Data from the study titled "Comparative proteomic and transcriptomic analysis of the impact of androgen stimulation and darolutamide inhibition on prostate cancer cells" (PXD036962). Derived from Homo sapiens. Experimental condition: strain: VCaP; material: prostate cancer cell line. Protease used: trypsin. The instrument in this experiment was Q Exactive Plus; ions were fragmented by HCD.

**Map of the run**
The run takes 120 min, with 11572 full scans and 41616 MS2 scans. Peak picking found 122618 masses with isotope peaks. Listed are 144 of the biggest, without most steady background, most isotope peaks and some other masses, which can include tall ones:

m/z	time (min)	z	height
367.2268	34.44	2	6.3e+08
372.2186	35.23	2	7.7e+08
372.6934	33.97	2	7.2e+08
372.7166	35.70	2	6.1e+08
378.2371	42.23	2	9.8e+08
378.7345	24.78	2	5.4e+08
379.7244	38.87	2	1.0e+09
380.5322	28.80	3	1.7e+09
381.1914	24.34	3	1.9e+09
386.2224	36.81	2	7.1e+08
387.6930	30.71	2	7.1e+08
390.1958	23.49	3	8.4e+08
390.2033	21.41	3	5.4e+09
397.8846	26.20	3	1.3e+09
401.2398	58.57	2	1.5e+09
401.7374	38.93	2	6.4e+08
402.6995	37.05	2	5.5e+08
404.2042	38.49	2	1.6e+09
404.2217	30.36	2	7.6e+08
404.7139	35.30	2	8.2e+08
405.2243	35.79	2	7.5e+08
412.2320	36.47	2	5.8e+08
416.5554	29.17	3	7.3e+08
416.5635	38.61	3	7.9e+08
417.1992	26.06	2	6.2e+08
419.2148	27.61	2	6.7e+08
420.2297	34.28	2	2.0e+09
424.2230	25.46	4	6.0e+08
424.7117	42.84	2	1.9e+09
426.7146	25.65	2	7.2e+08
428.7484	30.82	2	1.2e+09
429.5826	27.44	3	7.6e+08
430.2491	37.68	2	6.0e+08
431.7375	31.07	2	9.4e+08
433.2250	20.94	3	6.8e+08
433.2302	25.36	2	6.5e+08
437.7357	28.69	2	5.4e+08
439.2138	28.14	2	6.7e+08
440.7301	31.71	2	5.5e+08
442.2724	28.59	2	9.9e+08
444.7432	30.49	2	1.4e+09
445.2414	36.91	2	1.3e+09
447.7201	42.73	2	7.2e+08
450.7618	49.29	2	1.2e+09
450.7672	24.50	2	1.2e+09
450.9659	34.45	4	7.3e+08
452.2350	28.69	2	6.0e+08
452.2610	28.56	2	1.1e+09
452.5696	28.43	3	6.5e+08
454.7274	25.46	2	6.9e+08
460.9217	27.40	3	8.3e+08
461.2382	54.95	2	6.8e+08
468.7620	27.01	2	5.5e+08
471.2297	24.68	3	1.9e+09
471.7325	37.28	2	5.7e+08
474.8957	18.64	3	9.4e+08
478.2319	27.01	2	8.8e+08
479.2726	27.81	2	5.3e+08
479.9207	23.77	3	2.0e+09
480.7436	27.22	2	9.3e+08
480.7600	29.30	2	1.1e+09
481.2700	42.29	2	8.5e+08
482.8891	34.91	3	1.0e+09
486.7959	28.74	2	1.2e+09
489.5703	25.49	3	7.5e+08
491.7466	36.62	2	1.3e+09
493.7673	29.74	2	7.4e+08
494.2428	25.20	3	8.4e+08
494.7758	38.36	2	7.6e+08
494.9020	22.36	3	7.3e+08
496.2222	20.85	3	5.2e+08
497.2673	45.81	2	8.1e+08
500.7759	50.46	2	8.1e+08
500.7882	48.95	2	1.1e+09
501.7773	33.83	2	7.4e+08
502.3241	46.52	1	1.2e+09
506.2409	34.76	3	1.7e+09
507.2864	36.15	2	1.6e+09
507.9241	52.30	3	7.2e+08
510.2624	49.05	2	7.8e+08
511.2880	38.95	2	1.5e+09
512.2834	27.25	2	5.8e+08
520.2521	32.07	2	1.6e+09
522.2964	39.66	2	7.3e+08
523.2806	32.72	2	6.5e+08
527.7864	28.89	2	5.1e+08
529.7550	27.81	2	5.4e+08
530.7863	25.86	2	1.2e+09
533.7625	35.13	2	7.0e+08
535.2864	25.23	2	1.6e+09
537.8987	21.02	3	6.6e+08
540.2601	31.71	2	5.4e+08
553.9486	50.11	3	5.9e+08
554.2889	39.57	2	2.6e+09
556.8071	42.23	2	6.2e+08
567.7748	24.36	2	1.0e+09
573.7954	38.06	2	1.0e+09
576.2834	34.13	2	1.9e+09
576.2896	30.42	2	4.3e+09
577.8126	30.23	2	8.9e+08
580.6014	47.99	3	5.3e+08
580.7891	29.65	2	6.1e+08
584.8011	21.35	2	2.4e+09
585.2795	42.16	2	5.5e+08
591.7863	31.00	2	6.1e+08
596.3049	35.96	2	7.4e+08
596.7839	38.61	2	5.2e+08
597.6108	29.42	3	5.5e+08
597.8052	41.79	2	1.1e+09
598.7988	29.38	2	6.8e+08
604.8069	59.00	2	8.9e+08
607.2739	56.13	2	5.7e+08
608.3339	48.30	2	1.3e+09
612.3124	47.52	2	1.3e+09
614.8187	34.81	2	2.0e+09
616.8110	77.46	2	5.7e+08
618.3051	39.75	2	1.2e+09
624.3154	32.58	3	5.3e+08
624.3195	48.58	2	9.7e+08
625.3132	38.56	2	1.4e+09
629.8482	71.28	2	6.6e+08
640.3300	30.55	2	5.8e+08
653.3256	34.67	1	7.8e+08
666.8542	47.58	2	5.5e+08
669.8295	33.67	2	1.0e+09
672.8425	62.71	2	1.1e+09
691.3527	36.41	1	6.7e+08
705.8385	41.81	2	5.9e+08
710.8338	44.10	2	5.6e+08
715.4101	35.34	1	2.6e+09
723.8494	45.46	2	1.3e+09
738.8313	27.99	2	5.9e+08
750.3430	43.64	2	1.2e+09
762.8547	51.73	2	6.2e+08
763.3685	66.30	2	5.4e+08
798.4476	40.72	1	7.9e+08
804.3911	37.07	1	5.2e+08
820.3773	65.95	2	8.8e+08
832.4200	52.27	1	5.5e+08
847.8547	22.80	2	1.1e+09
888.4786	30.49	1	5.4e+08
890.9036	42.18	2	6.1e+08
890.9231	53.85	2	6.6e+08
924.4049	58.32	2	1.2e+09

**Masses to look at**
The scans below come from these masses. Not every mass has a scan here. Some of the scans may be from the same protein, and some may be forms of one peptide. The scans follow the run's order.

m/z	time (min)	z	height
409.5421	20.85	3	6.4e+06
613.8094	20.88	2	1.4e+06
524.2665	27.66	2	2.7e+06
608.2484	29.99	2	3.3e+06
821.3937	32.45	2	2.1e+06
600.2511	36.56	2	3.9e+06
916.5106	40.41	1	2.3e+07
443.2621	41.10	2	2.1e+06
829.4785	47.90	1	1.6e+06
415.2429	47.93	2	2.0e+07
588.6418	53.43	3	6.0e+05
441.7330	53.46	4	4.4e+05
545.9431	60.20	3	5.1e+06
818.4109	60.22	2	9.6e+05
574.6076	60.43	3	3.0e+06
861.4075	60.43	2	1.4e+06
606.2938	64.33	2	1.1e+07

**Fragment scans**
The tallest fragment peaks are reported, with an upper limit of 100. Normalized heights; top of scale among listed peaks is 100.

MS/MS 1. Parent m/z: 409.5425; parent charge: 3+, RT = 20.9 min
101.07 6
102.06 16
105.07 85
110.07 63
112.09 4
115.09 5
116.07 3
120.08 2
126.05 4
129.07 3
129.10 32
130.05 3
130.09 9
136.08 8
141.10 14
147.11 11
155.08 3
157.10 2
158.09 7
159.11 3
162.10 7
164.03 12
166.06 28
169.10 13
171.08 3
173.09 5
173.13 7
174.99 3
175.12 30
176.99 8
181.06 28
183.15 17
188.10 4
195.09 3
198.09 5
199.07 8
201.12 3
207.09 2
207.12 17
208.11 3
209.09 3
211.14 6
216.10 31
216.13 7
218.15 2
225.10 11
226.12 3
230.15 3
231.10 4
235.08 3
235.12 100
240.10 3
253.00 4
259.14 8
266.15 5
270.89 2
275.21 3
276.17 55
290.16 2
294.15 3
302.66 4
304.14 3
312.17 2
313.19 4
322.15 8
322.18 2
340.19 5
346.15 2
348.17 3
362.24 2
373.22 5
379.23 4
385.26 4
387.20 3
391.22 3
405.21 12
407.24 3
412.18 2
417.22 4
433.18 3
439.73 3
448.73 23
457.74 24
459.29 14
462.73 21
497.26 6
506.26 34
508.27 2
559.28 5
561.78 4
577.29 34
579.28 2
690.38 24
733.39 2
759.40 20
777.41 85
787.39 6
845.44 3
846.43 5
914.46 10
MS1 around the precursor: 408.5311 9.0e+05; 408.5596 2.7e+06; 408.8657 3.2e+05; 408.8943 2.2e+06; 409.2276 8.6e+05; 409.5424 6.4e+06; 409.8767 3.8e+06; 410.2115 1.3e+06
Peak assignments: 175.12 (y1) | 276.17 (y2) | 405.21 (y3) | 506.26 (y4) | 577.29 (y5) | 690.38 (y6) | 777.41 (y7) | 914.46 (y8) | 457.74 (y8++) | 216.10 (b2) | 158.09 (y1-NH3) | 259.14 (y2-NH3) | 387.20 (y3-H2O) | 559.28 (y5-H2O) | 759.40 (y7-H2O) | 448.73 (y8-H2O++) | 497.26 (y9-H2O++) | 561.78 (y10-NH3++) | 198.09 (b2-H2O) | 199.07 (b2-NH3) | 433.18 (b4-NH3) | 188.10 (a2) | 155.08 (AT-H2O internal) | 173.09 (AT internal) | 173.13 (SL-CO internal) | 201.12 (SL internal) | 207.09 (HS-H2O internal) | 207.12 (PH-CO internal) | 225.10 (HS internal) | 226.12 (QP internal) | 231.10 (TE internal) | 235.12 (PH internal) | 304.14 (PHS-H2O internal) | 322.15 (PHS internal) | 101.07 (immonium Q) | 102.06 (immonium E) | 110.07 (immonium H) | 112.09 (immonium R-NH3)
Sequence: SQPHSLATETR (very high, 99%)
From: Sickle tail protein homolog (KIAA1217, Q5T5P2)

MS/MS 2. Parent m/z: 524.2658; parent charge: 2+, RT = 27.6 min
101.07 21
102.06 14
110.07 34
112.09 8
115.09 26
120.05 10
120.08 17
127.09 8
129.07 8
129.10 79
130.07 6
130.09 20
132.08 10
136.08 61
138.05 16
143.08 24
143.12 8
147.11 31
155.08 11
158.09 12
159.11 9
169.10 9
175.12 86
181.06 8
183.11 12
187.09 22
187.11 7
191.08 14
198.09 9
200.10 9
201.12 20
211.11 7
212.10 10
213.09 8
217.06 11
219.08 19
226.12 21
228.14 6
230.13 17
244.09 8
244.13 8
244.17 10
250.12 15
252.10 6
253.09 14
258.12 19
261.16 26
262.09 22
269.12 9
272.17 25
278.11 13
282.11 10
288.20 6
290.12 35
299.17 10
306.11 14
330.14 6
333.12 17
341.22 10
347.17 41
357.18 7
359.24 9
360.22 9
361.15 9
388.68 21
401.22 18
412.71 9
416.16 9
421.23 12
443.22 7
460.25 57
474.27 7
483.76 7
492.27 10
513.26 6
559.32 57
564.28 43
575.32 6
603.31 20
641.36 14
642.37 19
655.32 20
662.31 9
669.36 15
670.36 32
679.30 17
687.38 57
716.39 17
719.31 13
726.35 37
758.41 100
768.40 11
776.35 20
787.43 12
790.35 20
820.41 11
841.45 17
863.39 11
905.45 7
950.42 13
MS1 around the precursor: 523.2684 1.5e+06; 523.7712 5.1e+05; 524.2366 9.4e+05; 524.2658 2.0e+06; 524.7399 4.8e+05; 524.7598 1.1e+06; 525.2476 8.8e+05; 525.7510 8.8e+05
Peak assignments: 175.12 (y1) | 347.17 (y3) | 460.25 (y4) | 559.32 (y5) | 687.38 (y6) | 758.41 (y7) | 905.45 (y8) | 143.08 (b2) | 290.12 (b3) | 361.15 (b4) | 158.09 (y1-NH3) | 330.14 (y3-NH3) | 443.22 (y4-NH3) | 670.36 (y6-NH3) | 841.45 (y8-CH4SO) | 226.12 (b3-CH4SO) | 115.09 (a2) | 492.27 (prec-CH4SO++) | 299.17 (AQV internal) | 341.22 (QVI internal) | 101.07 (immonium Q) | 112.09 (immonium R-NH3)
Sequence: AAM[Oxidation]AQVIGDR (very high, 99%)
From: N-acylethanolamine-hydrolyzing acid amidase (NAAA, Q02083)

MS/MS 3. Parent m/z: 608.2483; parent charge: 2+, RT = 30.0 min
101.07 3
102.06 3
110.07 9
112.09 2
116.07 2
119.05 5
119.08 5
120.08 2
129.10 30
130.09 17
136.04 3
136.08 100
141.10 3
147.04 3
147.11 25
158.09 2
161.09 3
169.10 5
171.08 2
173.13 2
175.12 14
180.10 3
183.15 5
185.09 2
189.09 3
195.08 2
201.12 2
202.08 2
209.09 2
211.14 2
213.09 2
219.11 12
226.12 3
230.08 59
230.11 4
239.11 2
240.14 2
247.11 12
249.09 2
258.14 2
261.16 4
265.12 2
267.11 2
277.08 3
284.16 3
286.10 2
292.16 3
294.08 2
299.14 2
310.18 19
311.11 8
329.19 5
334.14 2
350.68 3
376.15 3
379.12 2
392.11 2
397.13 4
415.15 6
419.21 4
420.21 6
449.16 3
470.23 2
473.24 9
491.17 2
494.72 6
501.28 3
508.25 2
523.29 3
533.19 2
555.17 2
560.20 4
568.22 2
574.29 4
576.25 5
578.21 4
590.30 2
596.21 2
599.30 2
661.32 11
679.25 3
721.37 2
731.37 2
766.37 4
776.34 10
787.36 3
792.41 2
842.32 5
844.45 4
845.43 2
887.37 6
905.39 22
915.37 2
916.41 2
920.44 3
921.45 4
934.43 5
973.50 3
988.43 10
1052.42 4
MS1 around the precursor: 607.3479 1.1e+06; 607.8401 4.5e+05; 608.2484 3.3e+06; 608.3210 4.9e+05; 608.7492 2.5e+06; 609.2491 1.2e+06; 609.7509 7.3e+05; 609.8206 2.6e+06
Peak assignments: 147.11 (y1) | 310.18 (y2) | 473.24 (y3) | 574.29 (y4) | 661.32 (y5) | 776.34 (y6) | 905.39 (y7) | 1052.42 (y8) | 311.11 (b2) | 555.17 (b4) | 129.10 (y1-H2O) | 130.09 (y1-NH3) | 292.16 (y2-H2O) | 887.37 (y7-H2O) | 988.43 (y8-CH4SO) | 247.11 (b2-CH4SO) | 376.15 (b3-CH4SO) | 491.17 (b4-CH4SO) | 578.21 (b5-CH4SO) | 842.32 (b7-CH4SO) | 576.25 (prec-CH4SO++) | 392.11 (M[Oxidation]ED internal) | 102.06 (immonium E) | 136.08 (immonium Y)
Sequence: YM[Oxidation]EDSTYYK (very high, 99%)
From: Focal adhesion kinase 1 (PTK2, Q05397)

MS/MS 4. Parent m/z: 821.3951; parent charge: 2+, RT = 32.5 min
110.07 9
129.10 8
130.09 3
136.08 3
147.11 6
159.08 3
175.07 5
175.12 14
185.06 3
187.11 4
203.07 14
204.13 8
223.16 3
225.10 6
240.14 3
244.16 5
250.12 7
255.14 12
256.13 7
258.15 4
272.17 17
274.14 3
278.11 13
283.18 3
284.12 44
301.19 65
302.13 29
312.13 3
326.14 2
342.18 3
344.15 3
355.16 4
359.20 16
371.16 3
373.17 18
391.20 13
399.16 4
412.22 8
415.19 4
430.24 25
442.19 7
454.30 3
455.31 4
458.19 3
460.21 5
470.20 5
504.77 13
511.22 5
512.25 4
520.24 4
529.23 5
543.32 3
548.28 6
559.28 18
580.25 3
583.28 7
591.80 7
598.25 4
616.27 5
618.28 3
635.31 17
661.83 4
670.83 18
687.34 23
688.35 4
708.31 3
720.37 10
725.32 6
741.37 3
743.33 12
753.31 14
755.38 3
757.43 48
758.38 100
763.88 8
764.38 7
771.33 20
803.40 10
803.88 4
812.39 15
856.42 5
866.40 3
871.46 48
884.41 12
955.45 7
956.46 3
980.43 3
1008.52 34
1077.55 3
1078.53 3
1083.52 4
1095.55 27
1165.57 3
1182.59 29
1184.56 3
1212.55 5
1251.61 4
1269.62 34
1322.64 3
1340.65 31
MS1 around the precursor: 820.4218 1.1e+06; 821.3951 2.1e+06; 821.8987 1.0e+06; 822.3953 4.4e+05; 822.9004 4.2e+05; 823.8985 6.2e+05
Peak assignments: 175.12 (y1) | 272.17 (y2) | 359.20 (y3) | 430.24 (y4) | 559.28 (y5) | 687.34 (y6) | 758.38 (y7) | 871.46 (y8) | 1008.52 (y9) | 504.77 (y9++) | 1095.55 (y10) | 548.28 (y10++) | 1182.59 (y11) | 591.80 (y11++) | 1269.62 (y12) | 635.31 (y12++) | 1340.65 (y13) | 670.83 (y13++) | 720.37 (y14++) | 763.88 (y15++) | 203.07 (b2) | 302.13 (b3) | 373.17 (b4) | 460.21 (b5) | 771.33 (b8) | 884.41 (b9) | 955.45 (b10) | 1083.52 (b11) | 1212.55 (b12) | 255.14 (y2-NH3) | 342.18 (y3-NH3) | 1077.55 (y10-H2O) | 1078.53 (y10-NH3) | 583.28 (y11-NH3++) | 1251.61 (y12-H2O) | 1322.64 (y13-H2O) | 661.83 (y13-H2O++) | 185.06 (b2-H2O) | 284.12 (b3-H2O) | 355.16 (b4-H2O) | 442.19 (b5-H2O) | 529.23 (b6-H2O) | 753.31 (b8-H2O) | 866.40 (b9-H2O) | 175.07 (a2) | 274.14 (a3) | 743.33 (a8) | 856.42 (a9) | 1184.56 (a12) | 812.39 (prec-H2O++) | 159.08 (AS internal) | 187.11 (SV internal) | 225.10 (SH internal) | 240.14 (SVA-H2O internal) | 256.13 (ASP internal) | 258.15 (SVA internal) | 312.13 (SSH internal) | 399.16 (SSSH internal) | 110.07 (immonium H)
Sequence: DSVASSSHIAQEASPR (very high, 99%)
From: Sickle tail protein homolog (KIAA1217, Q5T5P2)

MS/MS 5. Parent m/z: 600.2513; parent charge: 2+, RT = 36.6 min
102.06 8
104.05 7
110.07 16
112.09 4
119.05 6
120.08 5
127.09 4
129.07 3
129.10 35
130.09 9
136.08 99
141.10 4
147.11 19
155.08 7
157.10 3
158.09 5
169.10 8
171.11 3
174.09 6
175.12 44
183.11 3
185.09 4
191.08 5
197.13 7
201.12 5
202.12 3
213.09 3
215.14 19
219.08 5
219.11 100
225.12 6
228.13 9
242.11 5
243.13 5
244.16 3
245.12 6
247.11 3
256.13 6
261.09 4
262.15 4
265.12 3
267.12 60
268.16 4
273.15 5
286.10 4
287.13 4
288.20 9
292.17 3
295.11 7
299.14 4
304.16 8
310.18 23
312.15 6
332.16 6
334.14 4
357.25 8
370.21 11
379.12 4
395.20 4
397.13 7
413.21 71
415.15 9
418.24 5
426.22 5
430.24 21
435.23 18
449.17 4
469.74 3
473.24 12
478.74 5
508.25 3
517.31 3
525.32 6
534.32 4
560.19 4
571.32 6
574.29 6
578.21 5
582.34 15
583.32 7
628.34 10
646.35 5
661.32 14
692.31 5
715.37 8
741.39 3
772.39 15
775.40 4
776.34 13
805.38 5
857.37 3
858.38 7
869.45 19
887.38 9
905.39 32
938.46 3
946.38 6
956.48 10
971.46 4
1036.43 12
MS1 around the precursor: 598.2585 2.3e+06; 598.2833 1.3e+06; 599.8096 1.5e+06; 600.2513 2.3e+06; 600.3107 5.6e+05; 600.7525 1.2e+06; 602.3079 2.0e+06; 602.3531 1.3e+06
Against scan 3, this peptide measures about 15.99 Da lighter. Recurring here: that scan's y1, y2, y3, y4, y5, y6 and y7. Moved by the same mass: scan 3's b2 to 295.11, y8 to 1036.43.
Peak assignments: 147.11 (y1) | 310.18 (y2) | 473.24 (y3) | 574.29 (y4) | 661.32 (y5) | 776.34 (y6) | 905.39 (y7) | 1036.43 (y8) | 295.11 (b2) | 129.10 (y1-H2O) | 130.09 (y1-NH3) | 292.17 (y2-H2O) | 887.38 (y7-H2O) | 267.12 (a2) | 102.06 (immonium E) | 104.05 (immonium M) | 136.08 (immonium Y)
Sequence: YMEDSTYYK (very high, 99%)
From: Focal adhesion kinase 1 (PTK2, Q05397)

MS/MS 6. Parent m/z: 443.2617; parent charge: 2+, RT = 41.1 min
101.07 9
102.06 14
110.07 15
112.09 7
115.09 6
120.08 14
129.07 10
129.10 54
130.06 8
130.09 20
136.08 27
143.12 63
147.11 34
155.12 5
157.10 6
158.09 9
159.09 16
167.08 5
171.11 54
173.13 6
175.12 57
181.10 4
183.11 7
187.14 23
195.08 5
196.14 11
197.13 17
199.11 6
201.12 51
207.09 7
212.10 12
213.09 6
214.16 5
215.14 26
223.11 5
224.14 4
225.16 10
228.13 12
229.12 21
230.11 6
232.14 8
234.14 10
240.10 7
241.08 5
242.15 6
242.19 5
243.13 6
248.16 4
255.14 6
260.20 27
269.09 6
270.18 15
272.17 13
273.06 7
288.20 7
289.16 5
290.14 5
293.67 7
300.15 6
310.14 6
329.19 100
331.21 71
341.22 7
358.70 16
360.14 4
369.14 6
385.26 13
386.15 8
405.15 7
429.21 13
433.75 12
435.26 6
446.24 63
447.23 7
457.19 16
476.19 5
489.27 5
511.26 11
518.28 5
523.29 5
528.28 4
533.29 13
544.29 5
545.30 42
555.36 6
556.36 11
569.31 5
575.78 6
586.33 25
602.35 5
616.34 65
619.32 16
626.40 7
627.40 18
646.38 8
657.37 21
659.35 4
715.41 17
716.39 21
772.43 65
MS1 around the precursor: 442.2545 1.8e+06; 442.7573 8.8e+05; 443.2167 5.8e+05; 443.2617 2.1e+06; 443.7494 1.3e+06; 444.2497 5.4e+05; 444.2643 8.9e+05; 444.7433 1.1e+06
Peak assignments: 175.12 (y1) | 331.21 (y3) | 446.24 (y4) | 545.30 (y5) | 616.34 (y6) | 715.41 (y7) | 772.43 (y8) | 171.11 (b2) | 270.18 (b3) | 341.22 (b4) | 158.09 (y1-NH3) | 429.21 (y4-NH3) | 528.28 (y5-NH3) | 143.12 (a2) | 242.19 (a3) | 228.13 (GVA internal) | 112.09 (immonium R-NH3)
Sequence: IGVAVN[Deamidated]GVR (very high, 99%)
From: Transcription elongation factor A protein 3 (TCEA3, O75764)

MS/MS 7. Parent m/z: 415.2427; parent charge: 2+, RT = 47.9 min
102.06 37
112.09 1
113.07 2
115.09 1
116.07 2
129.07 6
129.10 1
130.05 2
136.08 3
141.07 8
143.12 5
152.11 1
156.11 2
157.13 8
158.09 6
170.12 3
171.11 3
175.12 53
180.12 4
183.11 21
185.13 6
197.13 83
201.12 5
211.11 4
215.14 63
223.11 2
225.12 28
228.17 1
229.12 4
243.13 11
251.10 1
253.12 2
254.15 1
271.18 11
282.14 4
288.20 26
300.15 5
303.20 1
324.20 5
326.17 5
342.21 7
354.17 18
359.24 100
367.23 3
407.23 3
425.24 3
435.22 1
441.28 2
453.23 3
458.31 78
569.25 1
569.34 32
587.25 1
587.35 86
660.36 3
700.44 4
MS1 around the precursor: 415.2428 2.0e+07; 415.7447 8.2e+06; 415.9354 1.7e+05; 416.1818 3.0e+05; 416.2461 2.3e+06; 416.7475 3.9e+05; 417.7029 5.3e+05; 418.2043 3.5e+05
Peak assignments: 175.12 (y1) | 288.20 (y2) | 359.24 (y3) | 458.31 (y4) | 587.35 (y5) | 700.44 (y6) | 243.13 (b2) | 158.09 (y1-NH3) | 271.18 (y2-NH3) | 342.21 (y3-NH3) | 441.28 (y4-NH3) | 569.34 (y5-H2O) | 225.12 (b2-H2O) | 354.17 (b3-H2O) | 453.23 (b4-H2O) | 102.06 (a1) | 215.14 (a2) | 143.12 (VA-CO internal) | 157.13 (AI-CO internal) | 171.11 (VA internal) | 185.13 (AI internal) | 201.12 (EV-CO internal) | 211.11 (EV-H2O internal) | 229.12 (EV internal) | 282.14 (EVA-H2O internal) | 300.15 (EVA internal) | 112.09 (immonium R-NH3)
Sequence: ELEVAIR (very high, 99%)
From: Plasma alpha-L-fucosidase (FUCA2, Q9BTY2)

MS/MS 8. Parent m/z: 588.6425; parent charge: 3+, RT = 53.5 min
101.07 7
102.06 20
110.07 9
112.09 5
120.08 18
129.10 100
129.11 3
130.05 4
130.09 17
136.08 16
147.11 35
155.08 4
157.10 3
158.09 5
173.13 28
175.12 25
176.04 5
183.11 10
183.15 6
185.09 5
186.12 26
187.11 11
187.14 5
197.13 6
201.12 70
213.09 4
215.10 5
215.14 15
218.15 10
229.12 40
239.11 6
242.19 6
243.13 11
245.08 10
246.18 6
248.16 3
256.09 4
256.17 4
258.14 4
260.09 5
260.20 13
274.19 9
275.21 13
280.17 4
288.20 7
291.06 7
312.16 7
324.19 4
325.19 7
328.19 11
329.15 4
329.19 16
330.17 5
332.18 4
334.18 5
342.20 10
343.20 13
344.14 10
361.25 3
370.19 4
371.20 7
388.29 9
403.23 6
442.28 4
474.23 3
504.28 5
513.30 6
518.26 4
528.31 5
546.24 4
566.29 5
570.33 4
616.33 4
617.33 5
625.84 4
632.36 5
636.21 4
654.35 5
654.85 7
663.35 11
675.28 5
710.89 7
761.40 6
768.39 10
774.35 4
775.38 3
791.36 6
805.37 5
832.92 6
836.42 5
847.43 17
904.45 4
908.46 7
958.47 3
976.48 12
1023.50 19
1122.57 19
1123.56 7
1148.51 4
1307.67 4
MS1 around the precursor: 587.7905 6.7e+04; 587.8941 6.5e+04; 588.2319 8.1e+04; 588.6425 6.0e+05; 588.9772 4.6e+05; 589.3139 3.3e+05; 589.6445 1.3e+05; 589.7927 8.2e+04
Peak assignments: 147.11 (y1) | 275.21 (y2) | 388.29 (y3) | 632.36 (y5) | 761.40 (y6) | 908.46 (y7) | 1023.50 (y8) | 1122.57 (y9) | 625.84 (y10++) | 1307.67 (y11) | 654.35 (y11++) | 710.89 (y12++) | 768.39 (y13++) | 832.92 (y14++) | 229.12 (b2) | 344.14 (b3) | 129.10 (y1-H2O) | 130.09 (y1-NH3) | 617.33 (y10-NH3++) | 201.12 (a2) | 102.06 (immonium E) | 120.08 (immonium F) | 654.85 (y11++ M+1)
Sequence: VEDLGKVDFEDEIKK (very high, 99%)
From: WD repeat-containing protein 48 (WDR48, Q8TAF3)

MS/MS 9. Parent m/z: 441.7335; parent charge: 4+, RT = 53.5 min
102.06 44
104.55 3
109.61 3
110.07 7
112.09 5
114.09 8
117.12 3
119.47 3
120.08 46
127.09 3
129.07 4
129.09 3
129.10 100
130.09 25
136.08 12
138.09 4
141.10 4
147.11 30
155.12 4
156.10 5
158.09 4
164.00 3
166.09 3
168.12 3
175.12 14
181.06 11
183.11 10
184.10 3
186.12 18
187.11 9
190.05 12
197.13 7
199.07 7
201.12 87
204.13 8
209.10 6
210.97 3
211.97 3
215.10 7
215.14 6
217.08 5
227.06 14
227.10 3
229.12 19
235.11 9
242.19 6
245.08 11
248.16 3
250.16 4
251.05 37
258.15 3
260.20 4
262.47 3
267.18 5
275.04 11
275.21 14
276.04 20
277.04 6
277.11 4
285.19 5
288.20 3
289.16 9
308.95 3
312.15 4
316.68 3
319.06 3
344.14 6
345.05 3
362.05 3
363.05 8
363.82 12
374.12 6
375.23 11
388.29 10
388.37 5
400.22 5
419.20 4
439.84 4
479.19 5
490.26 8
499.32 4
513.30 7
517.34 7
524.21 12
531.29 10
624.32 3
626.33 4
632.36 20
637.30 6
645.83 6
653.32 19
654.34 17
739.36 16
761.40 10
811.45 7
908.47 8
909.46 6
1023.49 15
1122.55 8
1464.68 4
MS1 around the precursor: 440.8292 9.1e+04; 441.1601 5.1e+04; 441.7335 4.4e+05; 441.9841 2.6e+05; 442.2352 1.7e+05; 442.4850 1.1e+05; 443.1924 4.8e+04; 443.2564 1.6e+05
The same neutral mass as scan 8, in a different charge state and at about the same time. Recurring here: that scan's y2, y3, y5, y6, y7, y8, y9 and y11++.
Peak assignments: 147.11 (y1) | 275.21 (y2) | 388.29 (y3) | 517.34 (y4) | 632.36 (y5) | 316.68 (y5++) | 761.40 (y6) | 908.47 (y7) | 1023.49 (y8) | 1122.55 (y9) | 654.34 (y11++) | 229.12 (b2) | 344.14 (b3) | 129.10 (y1-H2O) | 130.09 (y1-NH3) | 499.32 (y4-H2O) | 250.16 (y4-H2O++) | 645.83 (y11-NH3++) | 201.12 (a2) | 285.19 (GKV internal) | 374.12 (EDE internal) | 400.22 (GKVD internal) | 102.06 (immonium E) | 120.08 (immonium F)
Sequence: VEDLGKVDFEDEIKK (very high, 99%)
From: WD repeat-containing protein 48 (WDR48, Q8TAF3)

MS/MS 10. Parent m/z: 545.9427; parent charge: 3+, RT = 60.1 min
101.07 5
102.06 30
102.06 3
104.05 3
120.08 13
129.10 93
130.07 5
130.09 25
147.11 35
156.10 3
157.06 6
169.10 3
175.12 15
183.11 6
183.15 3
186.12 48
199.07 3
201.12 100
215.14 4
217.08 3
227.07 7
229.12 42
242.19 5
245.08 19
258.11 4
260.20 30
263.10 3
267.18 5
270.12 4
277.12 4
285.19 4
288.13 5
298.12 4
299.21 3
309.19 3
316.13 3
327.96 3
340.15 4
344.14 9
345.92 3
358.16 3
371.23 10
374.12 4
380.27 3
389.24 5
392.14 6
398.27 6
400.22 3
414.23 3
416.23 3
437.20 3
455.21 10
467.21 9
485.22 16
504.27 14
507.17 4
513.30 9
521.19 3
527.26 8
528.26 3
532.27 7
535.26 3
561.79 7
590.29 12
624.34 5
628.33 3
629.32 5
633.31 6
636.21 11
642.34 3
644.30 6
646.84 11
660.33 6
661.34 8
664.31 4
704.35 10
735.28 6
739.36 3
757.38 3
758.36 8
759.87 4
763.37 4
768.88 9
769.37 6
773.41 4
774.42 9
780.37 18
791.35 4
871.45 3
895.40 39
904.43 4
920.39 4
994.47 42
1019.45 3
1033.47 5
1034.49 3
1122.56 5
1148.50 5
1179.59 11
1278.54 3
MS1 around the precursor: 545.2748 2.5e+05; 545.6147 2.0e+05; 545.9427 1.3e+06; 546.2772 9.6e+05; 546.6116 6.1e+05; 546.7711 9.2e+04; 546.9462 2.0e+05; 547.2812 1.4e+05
Compared with scan 9, the neutral mass is about 128.10 Da lighter. The peaks in common include that scan's b2, b3 and y1. Moved by the same mass: that scan's y3 to 260.20 (y2 here), y4 to 389.24 (y3 here), y5 to 504.27 (y4 here), y6 to 633.31 (y5 here), y7 to 780.37 (y6 here).
Peak assignments: 147.11 (y1) | 260.20 (y2) | 389.24 (y3) | 504.27 (y4) | 633.31 (y5) | 780.37 (y6) | 895.40 (y7) | 994.47 (y8) | 1122.56 (y9) | 561.79 (y9++) | 1179.59 (y10) | 590.29 (y10++) | 646.84 (y11++) | 704.35 (y12++) | 768.88 (y13++) | 229.12 (b2) | 344.14 (b3) | 642.34 (b6) | 129.10 (y1-H2O) | 130.09 (y1-NH3) | 242.19 (y2-H2O) | 371.23 (y3-H2O) | 759.87 (y13-H2O++) | 624.34 (b6-H2O) | 201.12 (a2) | 186.12 (GK internal) | 217.08 (ED-CO internal) | 227.07 (ED-H2O internal) | 245.08 (ED internal) | 263.10 (DF internal) | 277.12 (FE internal) | 285.19 (GKV internal) | 299.21 (LGK internal) | 340.15 (EDL-H2O internal) | 358.16 (EDL internal) | 374.12 (EDE internal) | 392.14 (DFE internal) | 398.27 (LGKV internal) | 400.22 (GKVD internal) | 414.23 (DLGK internal) | 507.17 (DFED internal) | 521.19 (FEDE internal) | 102.06 (immonium E) | 120.08 (immonium F)
Sequence: VEDLGKVDFEDEIK (very high, 99%)
From: WD repeat-containing protein 48 (WDR48, Q8TAF3)

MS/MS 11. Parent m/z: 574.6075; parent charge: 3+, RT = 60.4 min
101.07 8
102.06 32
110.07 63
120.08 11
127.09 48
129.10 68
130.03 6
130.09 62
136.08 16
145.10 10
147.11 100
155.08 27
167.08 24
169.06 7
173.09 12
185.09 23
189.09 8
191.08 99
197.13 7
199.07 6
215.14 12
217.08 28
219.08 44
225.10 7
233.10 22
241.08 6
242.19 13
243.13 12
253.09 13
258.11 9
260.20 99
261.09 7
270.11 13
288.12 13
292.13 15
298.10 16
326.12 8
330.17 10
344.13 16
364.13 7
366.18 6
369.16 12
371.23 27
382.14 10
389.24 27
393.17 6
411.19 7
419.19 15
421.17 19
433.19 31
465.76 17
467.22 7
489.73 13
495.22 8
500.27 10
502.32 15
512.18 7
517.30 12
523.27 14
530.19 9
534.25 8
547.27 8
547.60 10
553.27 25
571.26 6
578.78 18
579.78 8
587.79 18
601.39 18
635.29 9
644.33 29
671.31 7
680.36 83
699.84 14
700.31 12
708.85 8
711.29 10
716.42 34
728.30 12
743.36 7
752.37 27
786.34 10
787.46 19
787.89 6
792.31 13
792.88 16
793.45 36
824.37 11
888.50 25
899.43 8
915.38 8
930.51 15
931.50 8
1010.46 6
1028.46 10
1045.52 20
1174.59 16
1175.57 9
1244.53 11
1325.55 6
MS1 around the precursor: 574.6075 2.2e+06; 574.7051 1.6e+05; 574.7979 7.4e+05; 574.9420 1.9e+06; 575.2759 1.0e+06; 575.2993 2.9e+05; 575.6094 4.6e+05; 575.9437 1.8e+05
Peak assignments: 147.11 (y1) | 260.20 (y2) | 389.24 (y3) | 517.30 (y4) | 680.36 (y5) | 793.45 (y6) | 930.51 (y7) | 465.76 (y7++) | 1045.52 (y8) | 523.27 (y8++) | 587.79 (y9++) | 644.33 (y10++) | 708.85 (y11++) | 752.37 (y12++) | 787.89 (y13++) | 219.08 (b2) | 792.31 (b7) | 129.10 (y1-H2O) | 130.09 (y1-NH3) | 242.19 (y2-H2O) | 371.23 (y3-H2O) | 500.27 (y4-NH3) | 578.78 (y9-H2O++) | 699.84 (y11-H2O++) | 743.36 (y12-H2O++) | 155.08 (b2-CH4SO) | 728.30 (b7-CH4SO) | 191.08 (a2) | 553.27 (prec-CH4SO+++) | 189.09 (SE-CO internal) | 199.07 (SE-H2O internal) | 215.14 (EI-CO internal) | 217.08 (SE internal) | 225.10 (DH-CO internal) | 243.13 (EI internal) | 253.09 (DH internal) | 258.11 (QE internal) | 270.11 (ASE-H2O internal) | 288.12 (ASE internal) | 292.13 (YQ internal) | 330.17 (SEI internal) | 364.13 (EDH-H2O internal) | 366.18 (DHI internal) | 382.14 (EDH internal) | 421.17 (YQE internal) | 495.22 (IEDH internal) | 534.25 (IYQE internal) | 101.07 (immonium Q) | 102.06 (immonium E) | 110.07 (immonium H) | 136.08 (immonium Y)
Sequence: M[Oxidation]ASEIEDHIYQELK (very high, 99%)
From: Transcription elongation factor A protein 3 (TCEA3, O75764)
Probable second peptide in the scan: EMTADVIELK, 2+, precursor 574.80. Ions: 261.09 (b2) | 502.32 (y4) | 601.39 (y5) | 716.42 (y6) | 787.46 (y7) | 888.50 (y8)

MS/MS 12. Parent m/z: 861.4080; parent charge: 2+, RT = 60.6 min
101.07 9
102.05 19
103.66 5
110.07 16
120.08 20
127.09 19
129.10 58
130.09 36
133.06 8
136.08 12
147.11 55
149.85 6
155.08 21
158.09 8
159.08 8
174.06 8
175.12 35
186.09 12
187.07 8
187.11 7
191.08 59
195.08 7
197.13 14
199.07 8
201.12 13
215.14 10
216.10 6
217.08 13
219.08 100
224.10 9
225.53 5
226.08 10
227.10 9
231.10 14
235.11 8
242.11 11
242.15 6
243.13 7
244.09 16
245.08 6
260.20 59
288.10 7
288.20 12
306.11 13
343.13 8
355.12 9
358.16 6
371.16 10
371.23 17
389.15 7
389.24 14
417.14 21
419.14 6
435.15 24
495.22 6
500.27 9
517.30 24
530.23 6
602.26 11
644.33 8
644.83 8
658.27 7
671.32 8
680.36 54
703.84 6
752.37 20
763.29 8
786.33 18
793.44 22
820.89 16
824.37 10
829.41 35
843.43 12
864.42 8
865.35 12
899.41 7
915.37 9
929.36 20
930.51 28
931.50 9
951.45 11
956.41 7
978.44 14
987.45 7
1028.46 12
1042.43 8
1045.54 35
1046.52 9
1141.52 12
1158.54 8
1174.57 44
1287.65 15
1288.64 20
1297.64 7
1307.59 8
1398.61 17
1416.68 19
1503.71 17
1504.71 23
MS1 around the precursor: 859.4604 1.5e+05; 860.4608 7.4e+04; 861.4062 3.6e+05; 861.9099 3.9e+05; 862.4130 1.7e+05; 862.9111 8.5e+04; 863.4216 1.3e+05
The same neutral mass as scan 11, at another charge and at about the same time. Recurring here: scan 11's y3, y4, y5, y6, y7, y8, y10++ and y12++.
Peak assignments: 147.11 (y1) | 260.20 (y2) | 389.24 (y3) | 517.30 (y4) | 680.36 (y5) | 793.44 (y6) | 930.51 (y7) | 1045.54 (y8) | 1174.57 (y9) | 1287.65 (y10) | 644.33 (y10++) | 1416.68 (y11) | 1503.71 (y12) | 752.37 (y12++) | 219.08 (b2) | 306.11 (b3) | 435.15 (b4) | 929.36 (b8) | 1042.43 (b9) | 129.10 (y1-H2O) | 130.09 (y1-NH3) | 371.23 (y3-H2O) | 500.27 (y4-NH3) | 155.08 (b2-CH4SO) | 242.11 (b3-CH4SO) | 288.10 (b3-H2O) | 371.16 (b4-CH4SO) | 417.14 (b4-H2O) | 530.23 (b5-H2O) | 978.44 (b9-CH4SO) | 1398.61 (b12-CH4SO) | 191.08 (a2) | 159.08 (AS internal) | 199.07 (SE-H2O internal) | 215.14 (EI-CO internal) | 217.08 (SE internal) | 243.13 (EI internal) | 245.08 (ED internal) | 495.22 (IEDH internal) | 101.07 (immonium Q) | 102.05 (immonium E) | 110.07 (immonium H) | 136.08 (immonium Y) | 1288.64 (y10 M+1) | 1504.71 (y12 M+1)
Sequence: M[Oxidation]ASEIEDHIYQELK (very high, 99%)
From: Transcription elongation factor A protein 3 (TCEA3, O75764)

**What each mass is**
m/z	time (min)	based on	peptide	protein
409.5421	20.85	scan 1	SQPHSLATETR	KIAA1217
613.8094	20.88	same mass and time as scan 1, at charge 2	SQPHSLATETR	KIAA1217
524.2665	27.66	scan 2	AAM[Oxidation]AQVIGDR	NAAA
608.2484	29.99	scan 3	YM[Oxidation]EDSTYYK	PTK2
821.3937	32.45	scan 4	DSVASSSHIAQEASPR	KIAA1217
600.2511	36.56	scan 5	YMEDSTYYK	PTK2
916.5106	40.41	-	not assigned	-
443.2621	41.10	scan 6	IGVAVN[Deamidated]GVR	TCEA3
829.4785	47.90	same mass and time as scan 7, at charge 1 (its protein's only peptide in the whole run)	ELEVAIR	FUCA2 (rests on one peptide)
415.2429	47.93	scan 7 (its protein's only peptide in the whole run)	ELEVAIR	FUCA2 (rests on one peptide)
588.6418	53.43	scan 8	VEDLGKVDFEDEIKK	WDR48
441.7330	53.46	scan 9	VEDLGKVDFEDEIKK	WDR48
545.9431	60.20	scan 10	VEDLGKVDFEDEIK	WDR48
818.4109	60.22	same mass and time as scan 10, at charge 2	VEDLGKVDFEDEIK	WDR48
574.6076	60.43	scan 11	M[Oxidation]ASEIEDHIYQELK	TCEA3
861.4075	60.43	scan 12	M[Oxidation]ASEIEDHIYQELK	TCEA3
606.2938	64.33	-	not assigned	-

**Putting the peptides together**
- Scans 1 and 4: 2 peptides of Sickle tail protein homolog (KIAA1217, Q5T5P2). These scans cover residues 1521-1531 and 1698-1713 of its 1943 residues.
- Scans 6, 11 and 12: 2 peptides of Transcription elongation factor A protein 3 (TCEA3, O75764). These scans cover residues 48-56 and 215-228 of its 348 residues.
- Scans 8, 9 and 10: 2 peptides of WD repeat-containing protein 48 (WDR48, Q8TAF3). These scans cover residues 395-409 of its 677 residues.